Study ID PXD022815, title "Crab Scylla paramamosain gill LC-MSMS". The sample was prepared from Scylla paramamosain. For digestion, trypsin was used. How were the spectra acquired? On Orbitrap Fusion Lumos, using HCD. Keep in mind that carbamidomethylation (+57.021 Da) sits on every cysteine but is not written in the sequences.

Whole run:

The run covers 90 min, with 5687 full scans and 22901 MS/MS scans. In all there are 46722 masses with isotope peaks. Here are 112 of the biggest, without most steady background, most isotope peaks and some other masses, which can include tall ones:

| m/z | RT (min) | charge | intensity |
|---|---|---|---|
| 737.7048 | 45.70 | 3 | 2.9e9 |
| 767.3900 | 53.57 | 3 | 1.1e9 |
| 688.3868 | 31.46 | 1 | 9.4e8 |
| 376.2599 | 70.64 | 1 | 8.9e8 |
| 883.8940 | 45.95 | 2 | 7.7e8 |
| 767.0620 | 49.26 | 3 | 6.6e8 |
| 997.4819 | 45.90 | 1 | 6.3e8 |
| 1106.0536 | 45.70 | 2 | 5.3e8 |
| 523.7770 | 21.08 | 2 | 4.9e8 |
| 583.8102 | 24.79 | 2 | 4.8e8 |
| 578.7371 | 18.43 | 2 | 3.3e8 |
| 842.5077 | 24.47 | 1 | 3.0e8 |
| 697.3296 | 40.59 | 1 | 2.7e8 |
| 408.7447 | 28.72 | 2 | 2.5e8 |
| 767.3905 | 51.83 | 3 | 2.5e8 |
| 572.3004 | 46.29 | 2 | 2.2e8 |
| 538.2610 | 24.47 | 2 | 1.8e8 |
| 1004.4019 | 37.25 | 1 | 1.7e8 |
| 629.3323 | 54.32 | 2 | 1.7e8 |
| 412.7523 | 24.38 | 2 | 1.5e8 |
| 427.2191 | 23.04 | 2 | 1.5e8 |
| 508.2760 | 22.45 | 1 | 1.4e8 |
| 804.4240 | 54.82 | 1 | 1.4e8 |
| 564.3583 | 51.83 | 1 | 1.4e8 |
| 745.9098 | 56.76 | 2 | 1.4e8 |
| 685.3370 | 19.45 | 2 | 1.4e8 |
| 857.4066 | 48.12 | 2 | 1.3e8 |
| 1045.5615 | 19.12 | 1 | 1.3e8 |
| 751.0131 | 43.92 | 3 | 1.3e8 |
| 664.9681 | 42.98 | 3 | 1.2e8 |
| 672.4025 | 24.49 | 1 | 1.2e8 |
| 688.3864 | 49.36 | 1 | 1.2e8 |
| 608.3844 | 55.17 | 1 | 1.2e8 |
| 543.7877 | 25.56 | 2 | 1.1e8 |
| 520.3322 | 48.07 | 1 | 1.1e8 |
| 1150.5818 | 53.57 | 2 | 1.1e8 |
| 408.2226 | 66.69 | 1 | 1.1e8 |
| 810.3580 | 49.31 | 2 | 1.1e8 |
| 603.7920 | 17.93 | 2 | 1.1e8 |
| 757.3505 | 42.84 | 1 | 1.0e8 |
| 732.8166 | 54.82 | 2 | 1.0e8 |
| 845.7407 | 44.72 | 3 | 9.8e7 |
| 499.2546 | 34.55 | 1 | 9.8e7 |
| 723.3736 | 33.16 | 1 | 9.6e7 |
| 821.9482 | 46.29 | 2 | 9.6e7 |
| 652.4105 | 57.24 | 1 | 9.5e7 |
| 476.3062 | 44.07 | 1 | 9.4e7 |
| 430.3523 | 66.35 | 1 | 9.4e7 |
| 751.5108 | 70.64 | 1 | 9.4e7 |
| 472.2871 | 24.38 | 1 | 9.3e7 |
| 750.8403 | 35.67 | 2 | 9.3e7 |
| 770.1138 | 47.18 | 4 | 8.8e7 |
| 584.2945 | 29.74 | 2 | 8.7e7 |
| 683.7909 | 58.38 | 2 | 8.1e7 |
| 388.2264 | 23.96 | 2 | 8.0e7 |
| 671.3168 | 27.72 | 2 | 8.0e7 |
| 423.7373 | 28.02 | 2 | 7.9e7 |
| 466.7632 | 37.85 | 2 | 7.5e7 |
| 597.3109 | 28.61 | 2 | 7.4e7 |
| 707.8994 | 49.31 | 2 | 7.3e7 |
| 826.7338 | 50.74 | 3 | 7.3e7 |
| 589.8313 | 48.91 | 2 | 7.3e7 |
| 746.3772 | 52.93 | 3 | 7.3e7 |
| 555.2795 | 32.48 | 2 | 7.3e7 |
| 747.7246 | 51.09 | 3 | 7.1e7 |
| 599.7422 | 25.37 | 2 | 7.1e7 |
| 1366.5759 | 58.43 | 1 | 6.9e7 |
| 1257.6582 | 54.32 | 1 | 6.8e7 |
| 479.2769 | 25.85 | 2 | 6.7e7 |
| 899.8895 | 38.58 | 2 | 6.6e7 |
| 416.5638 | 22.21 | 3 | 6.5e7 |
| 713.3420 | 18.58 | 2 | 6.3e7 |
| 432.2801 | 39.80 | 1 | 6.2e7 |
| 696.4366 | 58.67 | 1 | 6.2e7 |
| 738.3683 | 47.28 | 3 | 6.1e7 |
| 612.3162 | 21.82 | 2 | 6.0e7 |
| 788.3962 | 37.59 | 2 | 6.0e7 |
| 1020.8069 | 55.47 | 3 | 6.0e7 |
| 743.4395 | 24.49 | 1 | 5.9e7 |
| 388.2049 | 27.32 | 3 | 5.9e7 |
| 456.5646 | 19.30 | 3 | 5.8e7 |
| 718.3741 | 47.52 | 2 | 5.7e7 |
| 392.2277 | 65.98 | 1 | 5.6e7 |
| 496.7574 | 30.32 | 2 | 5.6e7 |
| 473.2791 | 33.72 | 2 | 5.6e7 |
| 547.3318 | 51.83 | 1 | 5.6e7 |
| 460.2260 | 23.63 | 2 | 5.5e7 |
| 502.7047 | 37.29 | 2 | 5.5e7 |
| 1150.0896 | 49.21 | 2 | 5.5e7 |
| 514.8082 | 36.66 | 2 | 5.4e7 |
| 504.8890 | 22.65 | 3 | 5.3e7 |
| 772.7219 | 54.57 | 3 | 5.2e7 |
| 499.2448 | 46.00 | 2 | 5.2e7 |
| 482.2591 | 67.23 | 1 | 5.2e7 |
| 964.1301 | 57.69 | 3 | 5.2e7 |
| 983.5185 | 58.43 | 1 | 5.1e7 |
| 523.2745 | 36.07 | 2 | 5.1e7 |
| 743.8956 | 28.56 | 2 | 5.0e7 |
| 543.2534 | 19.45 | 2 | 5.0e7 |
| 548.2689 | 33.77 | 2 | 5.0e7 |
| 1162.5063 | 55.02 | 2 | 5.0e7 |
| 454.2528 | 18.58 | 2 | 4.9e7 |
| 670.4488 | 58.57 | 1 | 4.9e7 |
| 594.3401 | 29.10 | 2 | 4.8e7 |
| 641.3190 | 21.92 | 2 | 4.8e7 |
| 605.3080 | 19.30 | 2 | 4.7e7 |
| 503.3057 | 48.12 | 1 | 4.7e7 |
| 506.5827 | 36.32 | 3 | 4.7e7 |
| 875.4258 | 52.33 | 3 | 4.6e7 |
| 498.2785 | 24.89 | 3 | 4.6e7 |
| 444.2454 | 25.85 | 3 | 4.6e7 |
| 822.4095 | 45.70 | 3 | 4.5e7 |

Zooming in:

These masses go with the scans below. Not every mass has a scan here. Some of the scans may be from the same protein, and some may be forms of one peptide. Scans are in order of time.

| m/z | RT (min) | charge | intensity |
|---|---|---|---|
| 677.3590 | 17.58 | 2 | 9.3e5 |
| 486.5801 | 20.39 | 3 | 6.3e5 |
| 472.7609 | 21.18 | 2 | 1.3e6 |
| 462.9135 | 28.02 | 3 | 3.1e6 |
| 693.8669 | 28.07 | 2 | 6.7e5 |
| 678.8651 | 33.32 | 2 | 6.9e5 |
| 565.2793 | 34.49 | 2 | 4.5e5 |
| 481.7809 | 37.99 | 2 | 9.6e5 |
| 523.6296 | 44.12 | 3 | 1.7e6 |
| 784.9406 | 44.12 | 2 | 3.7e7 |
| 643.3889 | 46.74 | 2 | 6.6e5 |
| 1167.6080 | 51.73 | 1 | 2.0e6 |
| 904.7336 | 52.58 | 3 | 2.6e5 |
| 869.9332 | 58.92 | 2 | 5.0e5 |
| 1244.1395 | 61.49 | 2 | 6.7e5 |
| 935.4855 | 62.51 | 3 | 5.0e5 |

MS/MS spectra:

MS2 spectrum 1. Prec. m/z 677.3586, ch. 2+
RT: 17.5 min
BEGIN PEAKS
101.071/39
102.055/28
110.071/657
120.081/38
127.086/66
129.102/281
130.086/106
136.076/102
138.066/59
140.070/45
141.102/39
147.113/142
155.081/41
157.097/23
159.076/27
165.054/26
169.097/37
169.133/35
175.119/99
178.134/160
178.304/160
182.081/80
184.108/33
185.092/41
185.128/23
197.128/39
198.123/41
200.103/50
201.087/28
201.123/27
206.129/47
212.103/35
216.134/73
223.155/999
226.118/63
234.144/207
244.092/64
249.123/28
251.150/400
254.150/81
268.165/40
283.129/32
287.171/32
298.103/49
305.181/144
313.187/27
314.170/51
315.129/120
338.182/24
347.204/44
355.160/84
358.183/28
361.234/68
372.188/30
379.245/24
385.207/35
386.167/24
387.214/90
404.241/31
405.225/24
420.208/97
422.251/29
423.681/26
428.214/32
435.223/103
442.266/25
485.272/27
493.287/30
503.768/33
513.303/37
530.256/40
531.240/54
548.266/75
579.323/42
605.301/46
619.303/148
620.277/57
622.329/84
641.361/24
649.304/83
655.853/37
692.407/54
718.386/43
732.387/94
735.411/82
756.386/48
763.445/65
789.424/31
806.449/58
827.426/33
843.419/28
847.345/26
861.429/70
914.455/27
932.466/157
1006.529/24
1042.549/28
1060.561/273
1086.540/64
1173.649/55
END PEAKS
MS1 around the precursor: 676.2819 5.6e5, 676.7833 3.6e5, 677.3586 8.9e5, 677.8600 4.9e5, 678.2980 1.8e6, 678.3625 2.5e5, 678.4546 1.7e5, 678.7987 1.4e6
Best hit: HIK(carb)AELAQDASK (80%); (carb)-HIKAELAQDASK (10%)
The doubt is over which residue is modified.
Ions assigned under the best match:
| m/z | ion |
|---|---|
| 223.155 | a2 |
| 110.071 | Imm-H |
| 251.150 | b2 |
| 129.102 | y1-H2O |
| 234.144 | y2 |
| 932.466 | y9 |
| 619.303 | y6 |
| 305.181 | y3 |
| 147.113 | y1 |
| 315.129 | int AQD |
| 130.086 | y1-NH3 |
| 420.208 | y4 |
| 732.387 | y7 |
| 622.329 | b5 |
| 735.411 | b6 |
| 548.266 | y5 |
| 216.134 | y2-H2O |
| 861.429 | y8 |
| 244.092 | int QD |
| 1086.540 | y10-NH3 |
| 806.449 | b7 |
| 531.240 | y5-NH3 |
| 314.170 | int AEL |
| 200.103 | int AQ |
| 605.301 | b5-NH3 |
| 718.386 | b6-NH3 |
| 530.256 | y5-H2O |
| 101.071 | Imm-Q |
| 385.207 | int AELA |
| 287.171 | y3-H2O |
| 428.214 | int LAQD |
| 789.424 | b7-NH3 |
| 404.241 | b3-H2O |
| 493.287 | b4 |
| 372.188 | int K(carb)AE |
| 422.251 | b3 |
| 843.419 | y8-H2O |
| 358.183 | y7-NH3++ |
| 102.055 | Imm-E |
| 201.087 | int AE |
| 485.272 | int IK(carb)AE |
| 914.455 | y9-H2O |
| 159.076 | int AS |
| 313.187 | int LAQ |
| 405.225 | b3-NH3 |
| 386.167 | int AQDA |
| 185.128 | int LA |

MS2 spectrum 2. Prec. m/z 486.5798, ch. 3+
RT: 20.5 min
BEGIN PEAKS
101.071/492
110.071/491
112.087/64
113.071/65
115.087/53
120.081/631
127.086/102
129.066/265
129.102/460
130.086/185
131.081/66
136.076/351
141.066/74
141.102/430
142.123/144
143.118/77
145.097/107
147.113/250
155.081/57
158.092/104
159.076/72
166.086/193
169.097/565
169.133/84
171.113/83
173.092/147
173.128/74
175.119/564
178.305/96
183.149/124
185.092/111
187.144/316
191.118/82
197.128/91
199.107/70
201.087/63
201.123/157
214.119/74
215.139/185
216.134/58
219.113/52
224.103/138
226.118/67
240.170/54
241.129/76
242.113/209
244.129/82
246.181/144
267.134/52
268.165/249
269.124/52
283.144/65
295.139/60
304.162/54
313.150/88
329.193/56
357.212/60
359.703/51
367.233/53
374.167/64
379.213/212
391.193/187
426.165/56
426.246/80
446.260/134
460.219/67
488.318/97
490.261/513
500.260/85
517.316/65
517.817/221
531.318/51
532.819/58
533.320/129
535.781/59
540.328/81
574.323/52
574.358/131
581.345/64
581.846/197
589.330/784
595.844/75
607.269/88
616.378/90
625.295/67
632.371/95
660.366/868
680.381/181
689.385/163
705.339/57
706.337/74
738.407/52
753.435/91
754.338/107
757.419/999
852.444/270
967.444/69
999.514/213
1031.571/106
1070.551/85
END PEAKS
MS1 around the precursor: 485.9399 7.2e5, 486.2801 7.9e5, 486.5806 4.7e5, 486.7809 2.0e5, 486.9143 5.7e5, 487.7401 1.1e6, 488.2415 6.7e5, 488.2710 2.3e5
Best hit: GAGTTAFYDKAEVK (99%)
Ions assigned:
| m/z | ion |
|---|---|
| 120.081 | Imm-F |
| 101.071 | a2 |
| 129.102 | y1-H2O |
| 136.076 | Imm-Y |
| 852.444 | y7 |
| 129.066 | b2 |
| 147.113 | y1 |
| 999.514 | y8 |
| 130.086 | y1-NH3 |
| 689.385 | y6 |
| 246.181 | y2 |
| 446.260 | y4 |
| 574.358 | y5 |
| 158.092 | a3 |
| 500.260 | y8++ |
| 1070.551 | y9 |
| 357.212 | y3-H2O |
| 535.781 | y9++ |
| 426.165 | int FYD |
| 269.124 | b4-H2O |

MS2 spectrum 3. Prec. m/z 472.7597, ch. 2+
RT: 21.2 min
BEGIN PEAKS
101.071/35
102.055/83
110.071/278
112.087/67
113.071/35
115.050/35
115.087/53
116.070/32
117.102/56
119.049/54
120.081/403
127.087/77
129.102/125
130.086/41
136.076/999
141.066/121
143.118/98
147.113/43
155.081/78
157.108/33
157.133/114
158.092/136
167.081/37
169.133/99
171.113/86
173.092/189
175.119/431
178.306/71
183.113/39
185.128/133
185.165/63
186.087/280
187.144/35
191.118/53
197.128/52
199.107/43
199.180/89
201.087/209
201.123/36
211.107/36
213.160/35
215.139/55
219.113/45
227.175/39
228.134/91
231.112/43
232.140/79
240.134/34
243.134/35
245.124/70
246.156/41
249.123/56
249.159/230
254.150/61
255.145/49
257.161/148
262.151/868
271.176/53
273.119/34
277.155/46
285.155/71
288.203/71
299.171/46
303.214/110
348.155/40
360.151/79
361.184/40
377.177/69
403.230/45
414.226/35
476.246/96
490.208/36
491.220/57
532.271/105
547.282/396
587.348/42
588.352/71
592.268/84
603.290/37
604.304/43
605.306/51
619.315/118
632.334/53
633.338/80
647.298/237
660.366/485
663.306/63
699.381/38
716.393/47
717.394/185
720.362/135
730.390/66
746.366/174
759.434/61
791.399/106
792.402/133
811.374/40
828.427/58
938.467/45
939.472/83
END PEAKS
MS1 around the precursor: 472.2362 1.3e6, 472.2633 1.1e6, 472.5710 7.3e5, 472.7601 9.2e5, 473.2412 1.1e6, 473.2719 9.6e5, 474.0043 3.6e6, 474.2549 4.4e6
Best hit: GGAVLAVDSR (99%)
Ions assigned:
| m/z | ion |
|---|---|
| 262.151 | y2 |
| 660.366 | y6 |
| 175.119 | y1 |
| 547.282 | y5 |
| 186.087 | b3 |
| 257.161 | a4 |
| 158.092 | a3 |
| 476.246 | y4 |
| 228.134 | int GAV |
| 360.151 | y3-NH3 |
| 285.155 | b4 |
| 245.124 | y2-NH3 |
| 377.177 | y3 |
| 112.087 | Imm-R-NH3 |
| 759.434 | y7 |
| 115.050 | b2 |
| 157.108 | y1-H2O |
Another precursor seems to contribute: YLAEFATSNDRK, 3+, precursor 472.24. Ions: y1 147.113, b2 277.155, y2 303.214, y5 619.315, y6 720.362, y7 791.399, y8 938.467

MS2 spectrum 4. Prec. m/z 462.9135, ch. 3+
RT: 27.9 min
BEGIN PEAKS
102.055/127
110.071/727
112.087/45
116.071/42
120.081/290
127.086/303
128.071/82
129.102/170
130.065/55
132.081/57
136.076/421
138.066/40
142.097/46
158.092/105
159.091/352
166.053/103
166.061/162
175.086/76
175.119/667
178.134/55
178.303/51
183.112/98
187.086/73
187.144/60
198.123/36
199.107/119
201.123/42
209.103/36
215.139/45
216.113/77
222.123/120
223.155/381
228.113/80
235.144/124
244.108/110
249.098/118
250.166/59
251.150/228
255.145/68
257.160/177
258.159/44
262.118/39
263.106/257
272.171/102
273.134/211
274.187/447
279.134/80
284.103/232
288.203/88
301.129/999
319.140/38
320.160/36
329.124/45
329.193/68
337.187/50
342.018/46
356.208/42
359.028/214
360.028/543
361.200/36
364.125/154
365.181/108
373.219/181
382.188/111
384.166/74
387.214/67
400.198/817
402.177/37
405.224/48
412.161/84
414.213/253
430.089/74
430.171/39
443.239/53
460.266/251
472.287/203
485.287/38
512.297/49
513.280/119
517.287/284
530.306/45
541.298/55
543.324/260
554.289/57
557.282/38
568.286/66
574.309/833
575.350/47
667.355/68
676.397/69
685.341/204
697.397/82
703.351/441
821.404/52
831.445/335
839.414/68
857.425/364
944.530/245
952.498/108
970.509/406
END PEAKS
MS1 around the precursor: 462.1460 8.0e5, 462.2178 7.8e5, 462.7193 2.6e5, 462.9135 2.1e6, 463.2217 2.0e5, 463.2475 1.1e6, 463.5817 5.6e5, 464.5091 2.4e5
Best hit: VYHIK(carb)EGGWVR (75%); (carb)-VYHIKEGGWVR (15%)
The doubt is over which residue is modified.
Ions assigned under the best match:
| m/z | ion |
|---|---|
| 301.129 | int YH |
| 574.309 | y5 |
| 400.198 | b3 |
| 110.071 | Imm-H |
| 175.119 | y1 |
| 274.187 | y2 |
| 703.351 | y6 |
| 136.076 | Imm-Y |
| 970.509 | y8-NH3 |
| 223.155 | int HI-CO |
| 857.425 | y7-NH3 |
| 159.091 | Imm-W |
| 517.287 | y4 |
| 414.213 | int YHI |
| 460.266 | y3 |
| 251.150 | int HI |
| 273.134 | int YH-CO |
| 685.341 | y6-H2O |
| 257.160 | y2-NH3 |
| 102.055 | Imm-E |
| 235.144 | a2 |
| 222.123 | y3-NH3++ |
| 513.280 | b4 |
| 382.188 | b3-H2O |
| 244.108 | int GW |
| 158.092 | y1-NH3 |
| 216.113 | int GW-CO |
| 667.355 | b5-NH3 |
| 554.289 | y9-NH3++ |
| 443.239 | y3-NH3 |
| 112.087 | Imm-R-NH3 |
| 430.171 | int EGGW |
| 557.282 | b9++ |
| 485.287 | a4 |

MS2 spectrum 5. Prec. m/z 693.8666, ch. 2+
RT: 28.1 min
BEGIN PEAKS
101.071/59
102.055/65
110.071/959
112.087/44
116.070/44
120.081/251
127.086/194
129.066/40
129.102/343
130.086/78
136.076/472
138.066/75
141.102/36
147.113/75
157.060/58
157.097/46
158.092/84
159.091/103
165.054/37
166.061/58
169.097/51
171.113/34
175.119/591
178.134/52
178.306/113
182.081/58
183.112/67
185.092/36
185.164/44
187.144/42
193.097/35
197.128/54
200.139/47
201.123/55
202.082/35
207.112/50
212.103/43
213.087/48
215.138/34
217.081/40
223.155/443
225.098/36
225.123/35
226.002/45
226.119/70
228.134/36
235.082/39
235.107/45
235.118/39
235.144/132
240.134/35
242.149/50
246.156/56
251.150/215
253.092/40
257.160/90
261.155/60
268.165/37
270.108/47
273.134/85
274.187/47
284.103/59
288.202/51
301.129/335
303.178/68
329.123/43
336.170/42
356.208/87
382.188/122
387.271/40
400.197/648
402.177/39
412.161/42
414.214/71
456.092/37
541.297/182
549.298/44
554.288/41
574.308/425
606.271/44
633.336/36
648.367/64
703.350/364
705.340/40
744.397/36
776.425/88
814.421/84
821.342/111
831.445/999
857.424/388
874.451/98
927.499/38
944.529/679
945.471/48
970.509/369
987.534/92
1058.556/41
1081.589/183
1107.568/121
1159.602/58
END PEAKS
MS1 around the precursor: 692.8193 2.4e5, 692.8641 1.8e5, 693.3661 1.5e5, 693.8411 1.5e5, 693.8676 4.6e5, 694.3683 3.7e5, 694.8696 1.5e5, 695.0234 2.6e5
Best hit: (carb)-VYHIKEGGWVR (85%); something else (15%)
Ions assigned:
| m/z | ion |
|---|---|
| 831.445 | y7 |
| 110.071 | Imm-H |
| 944.529 | y8 |
| 400.197 | int GGWV |
| 175.119 | y1 |
| 136.076 | Imm-Y |
| 223.155 | int HI-CO |
| 574.308 | y5 |
| 703.350 | y6 |
| 301.129 | int YH |
| 251.150 | int HI |
| 1081.589 | y9 |
| 541.297 | y9++ |
| 159.091 | Imm-W |
| 257.160 | y2-NH3 |
| 273.134 | int YH-CO |
| 158.092 | y1-NH3 |
| 814.421 | y7-NH3 |
| 414.214 | int YHI |
| 102.055 | Imm-E |
| 274.187 | y2 |
| 112.087 | Imm-R-NH3 |
| 927.499 | y8-NH3 |

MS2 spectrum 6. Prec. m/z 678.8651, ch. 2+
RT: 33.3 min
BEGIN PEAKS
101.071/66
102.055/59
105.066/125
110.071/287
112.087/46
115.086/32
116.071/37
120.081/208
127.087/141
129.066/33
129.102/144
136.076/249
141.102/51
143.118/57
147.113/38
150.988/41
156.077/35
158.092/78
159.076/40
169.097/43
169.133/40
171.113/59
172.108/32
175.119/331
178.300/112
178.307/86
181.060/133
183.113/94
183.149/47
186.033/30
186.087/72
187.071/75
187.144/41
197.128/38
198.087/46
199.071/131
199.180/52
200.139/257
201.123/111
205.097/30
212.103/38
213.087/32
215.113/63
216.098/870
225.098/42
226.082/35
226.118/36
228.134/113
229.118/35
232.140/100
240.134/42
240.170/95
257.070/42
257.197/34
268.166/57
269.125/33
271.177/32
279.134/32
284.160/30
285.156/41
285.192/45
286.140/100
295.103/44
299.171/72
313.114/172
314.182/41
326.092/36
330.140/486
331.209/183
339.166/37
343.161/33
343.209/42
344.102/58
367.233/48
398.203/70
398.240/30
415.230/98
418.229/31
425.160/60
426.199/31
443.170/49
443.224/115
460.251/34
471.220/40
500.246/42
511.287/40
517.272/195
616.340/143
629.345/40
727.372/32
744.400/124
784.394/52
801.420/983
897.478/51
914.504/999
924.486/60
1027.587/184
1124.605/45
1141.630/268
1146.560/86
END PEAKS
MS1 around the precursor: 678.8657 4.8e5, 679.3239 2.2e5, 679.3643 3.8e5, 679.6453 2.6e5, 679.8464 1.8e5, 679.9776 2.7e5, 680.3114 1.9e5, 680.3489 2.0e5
Best hit: SQNIIGQVGEVGR (99%)
Ions assigned:
| m/z | ion |
|---|---|
| 914.504 | y9 |
| 801.420 | y8 |
| 216.098 | b2 |
| 330.140 | b3 |
| 175.119 | y1 |
| 1141.630 | y11 |
| 200.139 | int NI-CO |
| 517.272 | y5 |
| 1027.587 | y10 |
| 331.209 | y3 |
| 313.114 | b3-NH3 |
| 616.340 | y6 |
| 199.071 | b2-NH3 |
| 744.400 | y7 |
| 443.224 | b4 |
| 228.134 | int NI |
| 201.123 | int EV-CO |
| 286.140 | int VGE |
| 232.140 | y2 |
| 415.230 | a4 |
| 158.092 | y1-NH3 |
| 187.071 | int GE |
| 186.087 | int GQ |
| 299.171 | int IGQ |
| 101.071 | Imm-Q |
| 215.113 | y2-NH3 |
| 102.055 | Imm-E |
| 171.113 | int IG |
| 143.118 | int IG-CO |
| 784.394 | y8-NH3 |
| 897.478 | b9 |
| 112.087 | Imm-R-NH3 |
| 198.087 | b2-H2O |
| 1124.605 | y11-NH3 |
| 500.246 | y5-NH3 |
| 314.182 | y3-NH3 |
| 285.156 | int GQV |
| 159.076 | int GE-CO |
| 229.118 | int EV |
| 460.251 | y4 |
| 343.161 | int GEVG |
| 727.372 | y7-NH3 |
| 426.199 | b4-NH3 |
| 398.240 | int NIIG |

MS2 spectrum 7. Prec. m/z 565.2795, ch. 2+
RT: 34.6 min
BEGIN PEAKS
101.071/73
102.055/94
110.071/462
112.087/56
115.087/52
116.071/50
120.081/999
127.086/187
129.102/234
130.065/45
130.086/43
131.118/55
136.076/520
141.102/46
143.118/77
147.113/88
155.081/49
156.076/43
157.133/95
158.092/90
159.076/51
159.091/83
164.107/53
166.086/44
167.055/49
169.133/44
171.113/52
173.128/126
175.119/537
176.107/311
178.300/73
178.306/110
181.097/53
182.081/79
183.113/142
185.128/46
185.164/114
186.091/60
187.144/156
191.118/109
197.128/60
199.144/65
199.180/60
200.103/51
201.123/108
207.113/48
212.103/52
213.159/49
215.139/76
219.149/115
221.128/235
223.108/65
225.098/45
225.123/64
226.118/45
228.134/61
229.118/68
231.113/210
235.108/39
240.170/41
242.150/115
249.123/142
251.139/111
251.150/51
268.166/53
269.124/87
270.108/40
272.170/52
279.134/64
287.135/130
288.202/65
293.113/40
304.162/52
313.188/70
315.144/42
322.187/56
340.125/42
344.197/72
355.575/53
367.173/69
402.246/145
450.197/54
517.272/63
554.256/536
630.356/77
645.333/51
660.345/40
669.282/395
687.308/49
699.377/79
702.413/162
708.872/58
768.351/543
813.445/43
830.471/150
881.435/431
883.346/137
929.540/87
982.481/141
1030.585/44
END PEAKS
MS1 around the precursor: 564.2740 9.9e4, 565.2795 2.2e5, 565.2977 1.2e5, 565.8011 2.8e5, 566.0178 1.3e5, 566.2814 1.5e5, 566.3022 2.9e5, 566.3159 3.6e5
Best hit: FTIVDSYER (99%)
Ions assigned:
| m/z | ion |
|---|---|
| 120.081 | Imm-F |
| 768.351 | y6 |
| 175.119 | y1 |
| 554.256 | y4 |
| 136.076 | Imm-Y |
| 881.435 | y7 |
| 669.282 | y5 |
| 221.128 | a2 |
| 231.113 | b2-H2O |
| 187.144 | int TI-CO |
| 249.123 | b2 |
| 982.481 | y8 |
| 287.135 | y2-NH3 |
| 185.164 | int IV-CO |
| 102.055 | Imm-E |
| 158.092 | y1-NH3 |
| 215.139 | int TI |
| 344.197 | b3-H2O |
| 197.128 | int TI-H2O |
| 112.087 | Imm-R-NH3 |
| 450.197 | y3-NH3 |
| 304.162 | y2 |
| 213.159 | int IV |
| 293.113 | int YE |

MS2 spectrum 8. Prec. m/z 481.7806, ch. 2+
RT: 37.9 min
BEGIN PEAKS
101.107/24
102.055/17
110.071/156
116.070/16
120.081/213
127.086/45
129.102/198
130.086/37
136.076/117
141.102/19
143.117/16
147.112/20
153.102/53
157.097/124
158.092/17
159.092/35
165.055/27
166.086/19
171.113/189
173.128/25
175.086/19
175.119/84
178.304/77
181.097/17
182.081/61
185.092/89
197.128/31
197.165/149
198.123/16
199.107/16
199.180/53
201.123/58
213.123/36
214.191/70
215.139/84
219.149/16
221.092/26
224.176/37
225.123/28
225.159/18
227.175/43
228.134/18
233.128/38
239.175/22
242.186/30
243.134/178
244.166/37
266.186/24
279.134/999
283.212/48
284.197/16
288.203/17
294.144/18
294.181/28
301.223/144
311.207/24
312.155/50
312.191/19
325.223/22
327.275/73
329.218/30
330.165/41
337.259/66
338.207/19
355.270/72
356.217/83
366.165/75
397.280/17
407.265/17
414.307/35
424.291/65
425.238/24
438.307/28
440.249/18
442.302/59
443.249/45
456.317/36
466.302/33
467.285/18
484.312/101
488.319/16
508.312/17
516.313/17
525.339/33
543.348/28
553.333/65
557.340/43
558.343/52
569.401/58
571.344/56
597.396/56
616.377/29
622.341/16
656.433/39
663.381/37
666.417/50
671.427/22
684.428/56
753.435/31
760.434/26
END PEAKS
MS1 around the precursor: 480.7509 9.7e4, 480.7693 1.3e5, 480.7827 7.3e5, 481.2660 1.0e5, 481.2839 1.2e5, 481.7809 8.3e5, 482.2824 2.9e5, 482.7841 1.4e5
Best hit: KIIEISPY (99%)
Ions assigned:
| m/z | ion |
|---|---|
| 279.134 | y2 |
| 136.076 | Imm-Y |
| 484.312 | b4 |
| 356.217 | int IIE |
| 366.165 | y3 |
| 327.275 | a3 |
| 355.270 | b3 |
| 214.191 | a2 |
| 337.259 | b3-H2O |
| 182.081 | y1 |
| 569.401 | a5 |
| 684.428 | b6 |
| 597.396 | b5 |
| 666.417 | b6-H2O |
| 312.155 | int EIS-H2O |
| 443.249 | int IEIS |
| 330.165 | int EIS |
| 656.433 | a6 |
| 224.176 | b2-H2O |
| 456.317 | a4 |
| 466.302 | b4-H2O |
| 242.186 | b2 |
| 101.107 | a1 |
| 338.207 | int IIE-H2O |
| 225.159 | b2-NH3 |
| 467.285 | b4-NH3 |
| 102.055 | Imm-E |

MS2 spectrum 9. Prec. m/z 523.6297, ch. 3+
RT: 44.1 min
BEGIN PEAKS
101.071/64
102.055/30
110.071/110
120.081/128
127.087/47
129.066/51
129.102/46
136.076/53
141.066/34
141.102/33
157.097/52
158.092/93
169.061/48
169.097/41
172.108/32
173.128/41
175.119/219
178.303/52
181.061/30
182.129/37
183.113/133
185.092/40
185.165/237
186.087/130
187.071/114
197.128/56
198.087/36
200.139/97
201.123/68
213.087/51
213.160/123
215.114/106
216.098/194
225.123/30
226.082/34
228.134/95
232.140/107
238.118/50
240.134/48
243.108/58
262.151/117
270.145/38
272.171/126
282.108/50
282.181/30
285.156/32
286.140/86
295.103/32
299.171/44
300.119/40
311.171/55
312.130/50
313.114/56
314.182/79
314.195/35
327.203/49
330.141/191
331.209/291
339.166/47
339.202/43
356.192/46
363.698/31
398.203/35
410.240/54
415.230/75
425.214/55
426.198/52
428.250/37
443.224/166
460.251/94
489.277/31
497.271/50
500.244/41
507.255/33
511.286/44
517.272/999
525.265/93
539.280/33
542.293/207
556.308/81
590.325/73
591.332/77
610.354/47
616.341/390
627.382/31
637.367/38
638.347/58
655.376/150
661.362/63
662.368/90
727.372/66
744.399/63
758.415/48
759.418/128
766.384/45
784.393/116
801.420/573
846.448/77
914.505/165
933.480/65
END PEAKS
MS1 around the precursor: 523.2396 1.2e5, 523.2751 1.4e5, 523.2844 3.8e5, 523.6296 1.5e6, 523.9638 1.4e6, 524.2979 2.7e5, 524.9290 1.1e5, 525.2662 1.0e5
Compared with scan 6, the neutral mass is about 212.15 Da heavier. The peaks in common include scan 6's y2, y3, y4, y5, y6, y7, y8 and y9. Shifted by that mass: scan 6's b2 to 428.250 (b4 here), b3 to 542.293 (b5 here), b4 to 655.376 (b6 here).
Best hit: VLSQNIIGQVGEVGR (99%)
Ions assigned:
| m/z | ion |
|---|---|
| 517.272 | y5 |
| 801.420 | y8 |
| 616.341 | y6 |
| 331.209 | y3 |
| 185.165 | a2 |
| 175.119 | y1 |
| 542.293 | b5 |
| 216.098 | int SQ |
| 330.141 | int SQN |
| 443.224 | y4-NH3 |
| 914.505 | y9 |
| 655.376 | b6 |
| 183.113 | int LS-H2O |
| 186.087 | int GQ |
| 213.160 | b2 |
| 784.393 | y8-NH3 |
| 187.071 | int GE |
| 232.140 | y2 |
| 215.114 | y2-NH3 |
| 200.139 | int NI-CO |
| 228.134 | int NI |
| 460.251 | y4 |
| 158.092 | y1-NH3 |
| 525.265 | b5-NH3 |
| 286.140 | int VGE |
| 314.182 | y3-NH3 |
| 201.123 | int LS |
| 727.372 | y7-NH3 |
| 101.071 | Imm-Q |
| 744.399 | y7 |
| 243.108 | int QN |
| 638.347 | b6-NH3 |
| 410.240 | b4-H2O |
| 157.097 | int VG |
| 312.130 | int SQN-H2O |
| 169.061 | int GE-H2O |
| 356.192 | int QNI |
| 129.102 | int VG-CO |
| 299.171 | int IGQ |
| 500.244 | y5-NH3 |
| 173.128 | int LS-CO |
| 637.367 | b6-H2O |
| 428.250 | b4 |
| 198.087 | int SQ-H2O |
| 285.156 | int GQV |
| 363.698 | y7-H2O++ |
| 627.382 | a6 |
| 102.055 | Imm-E |
| 282.181 | b3-H2O |

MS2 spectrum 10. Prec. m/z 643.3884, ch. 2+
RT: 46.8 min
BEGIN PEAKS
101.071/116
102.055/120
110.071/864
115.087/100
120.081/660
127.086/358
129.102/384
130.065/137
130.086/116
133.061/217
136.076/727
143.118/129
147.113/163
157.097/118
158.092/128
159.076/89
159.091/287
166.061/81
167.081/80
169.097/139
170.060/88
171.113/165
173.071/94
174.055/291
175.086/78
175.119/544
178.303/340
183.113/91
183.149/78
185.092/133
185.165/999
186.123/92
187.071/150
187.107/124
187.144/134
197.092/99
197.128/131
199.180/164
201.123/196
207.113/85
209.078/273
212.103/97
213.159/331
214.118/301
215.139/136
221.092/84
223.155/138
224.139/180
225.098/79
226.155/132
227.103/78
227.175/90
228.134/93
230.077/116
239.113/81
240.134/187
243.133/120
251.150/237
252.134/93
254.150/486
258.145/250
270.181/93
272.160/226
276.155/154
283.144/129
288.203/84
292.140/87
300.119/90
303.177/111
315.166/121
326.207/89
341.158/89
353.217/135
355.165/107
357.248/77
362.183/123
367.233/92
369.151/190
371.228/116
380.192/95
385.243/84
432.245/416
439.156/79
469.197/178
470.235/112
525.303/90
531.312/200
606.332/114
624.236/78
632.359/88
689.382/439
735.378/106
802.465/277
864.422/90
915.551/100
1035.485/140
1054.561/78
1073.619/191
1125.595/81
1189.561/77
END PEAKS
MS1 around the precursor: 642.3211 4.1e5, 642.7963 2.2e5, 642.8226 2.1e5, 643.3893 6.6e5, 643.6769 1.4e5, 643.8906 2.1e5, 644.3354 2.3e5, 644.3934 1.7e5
Best hit: VIGTLLGTVGVEK (99%)
Ions assigned:
| m/z | ion |
|---|---|
| 185.165 | a2 |
| 254.150 | int IGT-H2O |
| 689.382 | y7 |
| 432.245 | y4 |
| 129.102 | y1-H2O |
| 213.159 | b2 |
| 802.465 | y8 |
| 258.145 | y2-H2O |
| 272.160 | int IGT |
| 531.312 | y5 |
| 1073.619 | y11 |
| 147.113 | y1 |
| 276.155 | y2 |
| 353.217 | b4-H2O |
| 315.166 | int GTVG |
| 102.055 | Imm-E |
| 371.228 | b4 |
| 130.086 | y1-NH3 |
| 915.551 | y9 |
| 270.181 | b3 |
| 632.359 | y6 |
| 385.243 | int IGTL |

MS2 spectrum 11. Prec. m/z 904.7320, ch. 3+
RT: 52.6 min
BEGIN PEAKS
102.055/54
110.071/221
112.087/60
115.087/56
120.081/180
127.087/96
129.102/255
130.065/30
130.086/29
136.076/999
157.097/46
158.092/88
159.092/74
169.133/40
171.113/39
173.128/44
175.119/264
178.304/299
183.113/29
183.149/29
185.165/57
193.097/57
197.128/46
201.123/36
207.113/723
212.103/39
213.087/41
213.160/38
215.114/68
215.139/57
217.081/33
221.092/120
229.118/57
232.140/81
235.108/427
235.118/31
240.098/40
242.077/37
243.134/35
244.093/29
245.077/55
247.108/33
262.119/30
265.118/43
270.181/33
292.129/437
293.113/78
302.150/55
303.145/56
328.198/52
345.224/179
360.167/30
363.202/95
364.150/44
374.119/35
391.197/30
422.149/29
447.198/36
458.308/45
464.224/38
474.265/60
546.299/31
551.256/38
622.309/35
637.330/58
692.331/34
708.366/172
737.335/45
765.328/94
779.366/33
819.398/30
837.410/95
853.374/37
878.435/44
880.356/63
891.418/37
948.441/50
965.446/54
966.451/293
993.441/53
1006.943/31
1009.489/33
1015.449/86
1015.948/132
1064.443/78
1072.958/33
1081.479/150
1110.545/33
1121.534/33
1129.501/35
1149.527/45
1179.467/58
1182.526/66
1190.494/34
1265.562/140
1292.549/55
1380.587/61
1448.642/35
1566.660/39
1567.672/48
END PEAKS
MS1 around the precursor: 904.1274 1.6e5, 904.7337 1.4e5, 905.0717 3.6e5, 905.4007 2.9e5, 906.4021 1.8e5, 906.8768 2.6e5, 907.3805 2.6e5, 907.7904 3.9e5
Best hit: AYGVLDSGYRWDM(ox)TDEEAYELGR (99%)
Ions assigned:
| m/z | ion |
|---|---|
| 136.076 | Imm-Y |
| 207.113 | a2 |
| 292.129 | b3 |
| 235.108 | b2 |
| 966.451 | y8 |
| 175.119 | y1 |
| 129.102 | int GV-CO |
| 345.224 | y3 |
| 708.366 | y6 |
| 1081.479 | y9 |
| 1265.562 | y11-CH4SO |
| 221.092 | int YG |
| 837.410 | y7 |
| 363.202 | a4 |
| 158.092 | y1-NH3 |
| 232.140 | y2 |
| 293.113 | int YE |
| 1064.443 | y9-NH3 |
| 159.092 | Imm-W |
| 215.114 | y2-NH3 |
| 1182.526 | y10 |
| 1380.587 | y12-CH4SO |
| 474.265 | y4 |
| 112.087 | Imm-R-NH3 |
| 637.330 | y5 |
| 215.139 | int EL-CO |
| 193.097 | int YG-CO |
| 229.118 | int LD |
| 185.165 | int VL-CO |
| 245.077 | int DE |
| 102.055 | Imm-E |
| 328.198 | y3-NH3 |
| 948.441 | y8-H2O |
| 1567.672 | y13-CH4SO iso1 |
| 157.097 | int GV |
| 364.150 | int EAY |
| 265.118 | int YE-CO |
| 1566.660 | y13-CH4SO |
| 171.113 | int LG |
| 464.224 | int SGYR |
| 213.160 | int VL |
| 201.123 | int LD-CO |
| 243.134 | int EL |
| 374.119 | int DEE |
| 217.081 | int TD |
| 270.181 | int GVL |
| 391.197 | b4 |
| 819.398 | y7-H2O |

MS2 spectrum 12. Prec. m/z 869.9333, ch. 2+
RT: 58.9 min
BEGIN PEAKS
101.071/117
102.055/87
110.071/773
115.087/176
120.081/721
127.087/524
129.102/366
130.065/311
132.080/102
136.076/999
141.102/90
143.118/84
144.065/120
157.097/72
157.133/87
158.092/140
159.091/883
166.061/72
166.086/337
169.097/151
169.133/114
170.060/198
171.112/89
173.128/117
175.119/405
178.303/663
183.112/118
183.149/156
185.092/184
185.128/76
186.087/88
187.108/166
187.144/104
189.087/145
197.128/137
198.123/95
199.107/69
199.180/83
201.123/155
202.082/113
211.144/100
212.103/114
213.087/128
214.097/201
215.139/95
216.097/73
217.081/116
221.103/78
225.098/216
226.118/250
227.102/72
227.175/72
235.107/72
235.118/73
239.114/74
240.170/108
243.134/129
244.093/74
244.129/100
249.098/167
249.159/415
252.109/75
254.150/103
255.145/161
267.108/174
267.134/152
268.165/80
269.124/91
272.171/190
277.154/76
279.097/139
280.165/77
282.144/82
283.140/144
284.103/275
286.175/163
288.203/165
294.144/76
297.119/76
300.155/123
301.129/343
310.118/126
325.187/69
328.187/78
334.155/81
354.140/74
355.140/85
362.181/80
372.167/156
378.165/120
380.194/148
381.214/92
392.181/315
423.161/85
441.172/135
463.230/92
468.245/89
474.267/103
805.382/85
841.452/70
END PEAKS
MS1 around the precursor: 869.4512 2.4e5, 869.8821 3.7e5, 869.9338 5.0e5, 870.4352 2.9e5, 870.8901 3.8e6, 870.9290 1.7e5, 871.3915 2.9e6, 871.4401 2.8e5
Best hit: unassigned

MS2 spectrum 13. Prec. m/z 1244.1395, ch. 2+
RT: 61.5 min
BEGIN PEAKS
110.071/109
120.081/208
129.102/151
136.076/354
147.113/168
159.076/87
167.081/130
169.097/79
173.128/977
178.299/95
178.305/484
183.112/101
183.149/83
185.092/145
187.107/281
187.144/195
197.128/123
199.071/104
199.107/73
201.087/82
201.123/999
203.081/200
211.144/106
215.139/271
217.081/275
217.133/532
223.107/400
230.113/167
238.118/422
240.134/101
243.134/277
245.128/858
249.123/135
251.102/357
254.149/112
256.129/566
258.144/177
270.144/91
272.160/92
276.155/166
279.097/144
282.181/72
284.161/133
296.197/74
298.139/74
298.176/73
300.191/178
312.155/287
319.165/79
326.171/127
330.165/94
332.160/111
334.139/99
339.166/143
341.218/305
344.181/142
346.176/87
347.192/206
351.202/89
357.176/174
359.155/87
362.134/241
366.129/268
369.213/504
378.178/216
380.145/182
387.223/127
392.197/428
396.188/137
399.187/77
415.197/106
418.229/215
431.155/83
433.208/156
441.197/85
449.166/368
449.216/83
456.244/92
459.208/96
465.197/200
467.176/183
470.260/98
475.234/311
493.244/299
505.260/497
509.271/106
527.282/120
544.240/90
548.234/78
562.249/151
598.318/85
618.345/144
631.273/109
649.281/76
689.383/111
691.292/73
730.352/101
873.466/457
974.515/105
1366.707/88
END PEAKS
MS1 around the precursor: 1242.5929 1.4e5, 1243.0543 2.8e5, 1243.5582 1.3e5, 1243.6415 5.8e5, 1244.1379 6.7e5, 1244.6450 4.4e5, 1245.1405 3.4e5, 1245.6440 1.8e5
Best hit: TVVSYDTLELPFFTPSAISAAEK at M+1 (99%)
Ions assigned:
| m/z | ion |
|---|---|
| 201.123 | b2 |
| 173.128 | a2 |
| 256.129 | int PSA |
| 369.213 | b4-H2O |
| 505.260 | y5 |
| 873.466 | y9 |
| 392.197 | int PFF |
| 238.118 | int PSA-H2O |
| 136.076 | Imm-Y |
| 493.244 | int PFFT |
| 366.129 | int SYD |
| 362.134 | int YDT-H2O |
| 378.178 | int FFT-H2O |
| 418.229 | y4 |
| 120.081 | Imm-F |
| 347.192 | y3 |
| 465.197 | int VSYD |
| 467.176 | int SYDT |
| 380.145 | int YDT |
| 300.191 | b3 |
| 258.144 | y2-H2O |
| 357.176 | int TPSA |
| 147.113 | y1 |
| 230.113 | int SAA |
| 276.155 | y2 |
| 433.208 | int FTPS |
| 129.102 | y1-H2O |
| 618.345 | y6 |
| 344.181 | int TLE |
| 396.188 | int FFT |
| 387.223 | b4 |
| 326.171 | int TLE-H2O |
| 527.282 | int PSAISA |
| 254.149 | int SAI-H2O |
| 689.383 | y7 |
| 974.515 | y10 |
| 183.112 | b2-H2O |
| 459.208 | int DTLE |
| 330.165 | y3-NH3 |
| 456.244 | int PSAIS |
| 272.160 | int SAI |
| 346.176 | int FTP |
| 359.155 | int SAAE |
| 282.181 | b3-H2O |

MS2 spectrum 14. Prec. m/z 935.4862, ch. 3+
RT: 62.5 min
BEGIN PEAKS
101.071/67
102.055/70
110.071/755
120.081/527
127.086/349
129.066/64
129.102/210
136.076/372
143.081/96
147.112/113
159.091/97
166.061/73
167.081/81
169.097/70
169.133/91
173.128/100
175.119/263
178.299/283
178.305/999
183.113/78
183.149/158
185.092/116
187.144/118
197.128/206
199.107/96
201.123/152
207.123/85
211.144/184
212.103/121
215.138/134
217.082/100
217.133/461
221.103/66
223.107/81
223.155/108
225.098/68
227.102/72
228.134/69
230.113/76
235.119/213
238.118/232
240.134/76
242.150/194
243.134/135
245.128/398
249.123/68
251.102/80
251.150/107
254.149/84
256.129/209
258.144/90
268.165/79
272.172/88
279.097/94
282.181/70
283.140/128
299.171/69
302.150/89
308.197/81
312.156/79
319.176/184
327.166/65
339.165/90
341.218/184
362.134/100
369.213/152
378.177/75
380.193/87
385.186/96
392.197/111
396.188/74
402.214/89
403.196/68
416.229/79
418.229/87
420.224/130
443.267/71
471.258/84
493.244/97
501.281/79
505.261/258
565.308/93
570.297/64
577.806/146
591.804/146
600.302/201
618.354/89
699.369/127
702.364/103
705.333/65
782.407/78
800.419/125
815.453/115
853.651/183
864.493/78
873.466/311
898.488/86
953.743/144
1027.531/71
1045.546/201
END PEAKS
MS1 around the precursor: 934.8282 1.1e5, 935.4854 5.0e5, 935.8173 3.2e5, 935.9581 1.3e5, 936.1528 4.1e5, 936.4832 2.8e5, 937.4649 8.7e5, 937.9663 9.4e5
Best hit: FK(carb)TVVSYDTLELPFFTPSAISAAEK (40%); something else (60%)
Ions assigned:
| m/z | ion |
|---|---|
| 120.081 | Imm-F |
| 136.076 | Imm-Y |
| 873.466 | y9 |
| 505.261 | y5 |
| 129.102 | y1-H2O |
| 319.176 | b2 |
| 420.224 | b3 |
| 147.112 | y1 |
| 258.144 | y2-H2O |
| 618.354 | b5 |
| 402.214 | b3-H2O |
| 302.150 | b2-NH3 |
| 380.193 | y8-NH3++ |
| 418.229 | y4 |
| 501.281 | b4-H2O |
| 102.055 | Imm-E |
| 403.196 | b3-NH3 |

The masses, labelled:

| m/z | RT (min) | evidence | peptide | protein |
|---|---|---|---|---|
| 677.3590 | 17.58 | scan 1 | HIK(carb)AELAQDASK (site uncertain) | ATP synthase subunit gamma (A0AAW0T0H7) |
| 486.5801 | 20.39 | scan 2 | GAGTTAFYDKAEVK | ATP synthase subunit gamma (A0AAW0T0H7) |
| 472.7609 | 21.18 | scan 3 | GGAVLAVDSR | Proteasome subunit beta (A0AAW0TW87) |
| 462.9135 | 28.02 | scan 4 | VYHIK(carb)EGGWVR (site uncertain) | Proteasome subunit beta (A0AAW0TW87) |
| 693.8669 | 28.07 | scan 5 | (carb)-VYHIKEGGWVR | Proteasome subunit beta (A0AAW0TW87) |
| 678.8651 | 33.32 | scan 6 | SQNIIGQVGEVGR | ATP synthase subunit gamma (A0AAW0T0H7) |
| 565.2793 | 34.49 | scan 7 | FTIVDSYER | MPN domain-containing protein (A0AAW0UPV8) |
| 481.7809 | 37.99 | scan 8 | KIIEISPY | Proteasome subunit beta (A0AAW0TW87) |
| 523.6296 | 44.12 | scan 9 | VLSQNIIGQVGEVGR | ATP synthase subunit gamma (A0AAW0T0H7) |
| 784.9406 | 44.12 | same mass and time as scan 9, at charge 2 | VLSQNIIGQVGEVGR | ATP synthase subunit gamma (A0AAW0T0H7) |
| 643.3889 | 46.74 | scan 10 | VIGTLLGTVGVEK | MPN domain-containing protein (A0AAW0UPV8) |
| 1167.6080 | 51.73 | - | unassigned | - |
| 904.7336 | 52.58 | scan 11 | AYGVLDSGYRWDM(ox)TDEEAYELGR | Proteasome subunit beta (A0AAW0TW87) |
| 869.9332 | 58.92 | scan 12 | unassigned | - |
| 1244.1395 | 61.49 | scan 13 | TVVSYDTLELPFFTPSAISAAEK at M+1 | ATP synthase subunit gamma (A0AAW0T0H7) |
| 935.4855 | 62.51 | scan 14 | FK(carb)TVVSYDTLELPFFTPSAISAAEK (only a guess) | ATP synthase subunit gamma (A0AAW0T0H7), if the peptide is right |

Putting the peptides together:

- Scans 1, 2, 6, 9 and 13: 5 peptides of ATP synthase subunit gamma (O3P69_007972, A0AAW0T0H7). These scans cover residues 65-78, 108-119, 136-150 and 184-206 of its 289 residues. Scan 14 may belong here too.
- Scans 3, 4, 5, 8 and 11: 4 peptides of Proteasome subunit beta (O3P69_017244, A0AAW0TW87). These scans cover residues 78-87, 101-108, 203-225 and 244-254 of its 275 residues.
- Scans 7 and 10: 2 peptides of MPN domain-containing protein (O3P69_002907, A0AAW0UPV8). These scans cover residues 15-23 and 31-43 of its 74 residues.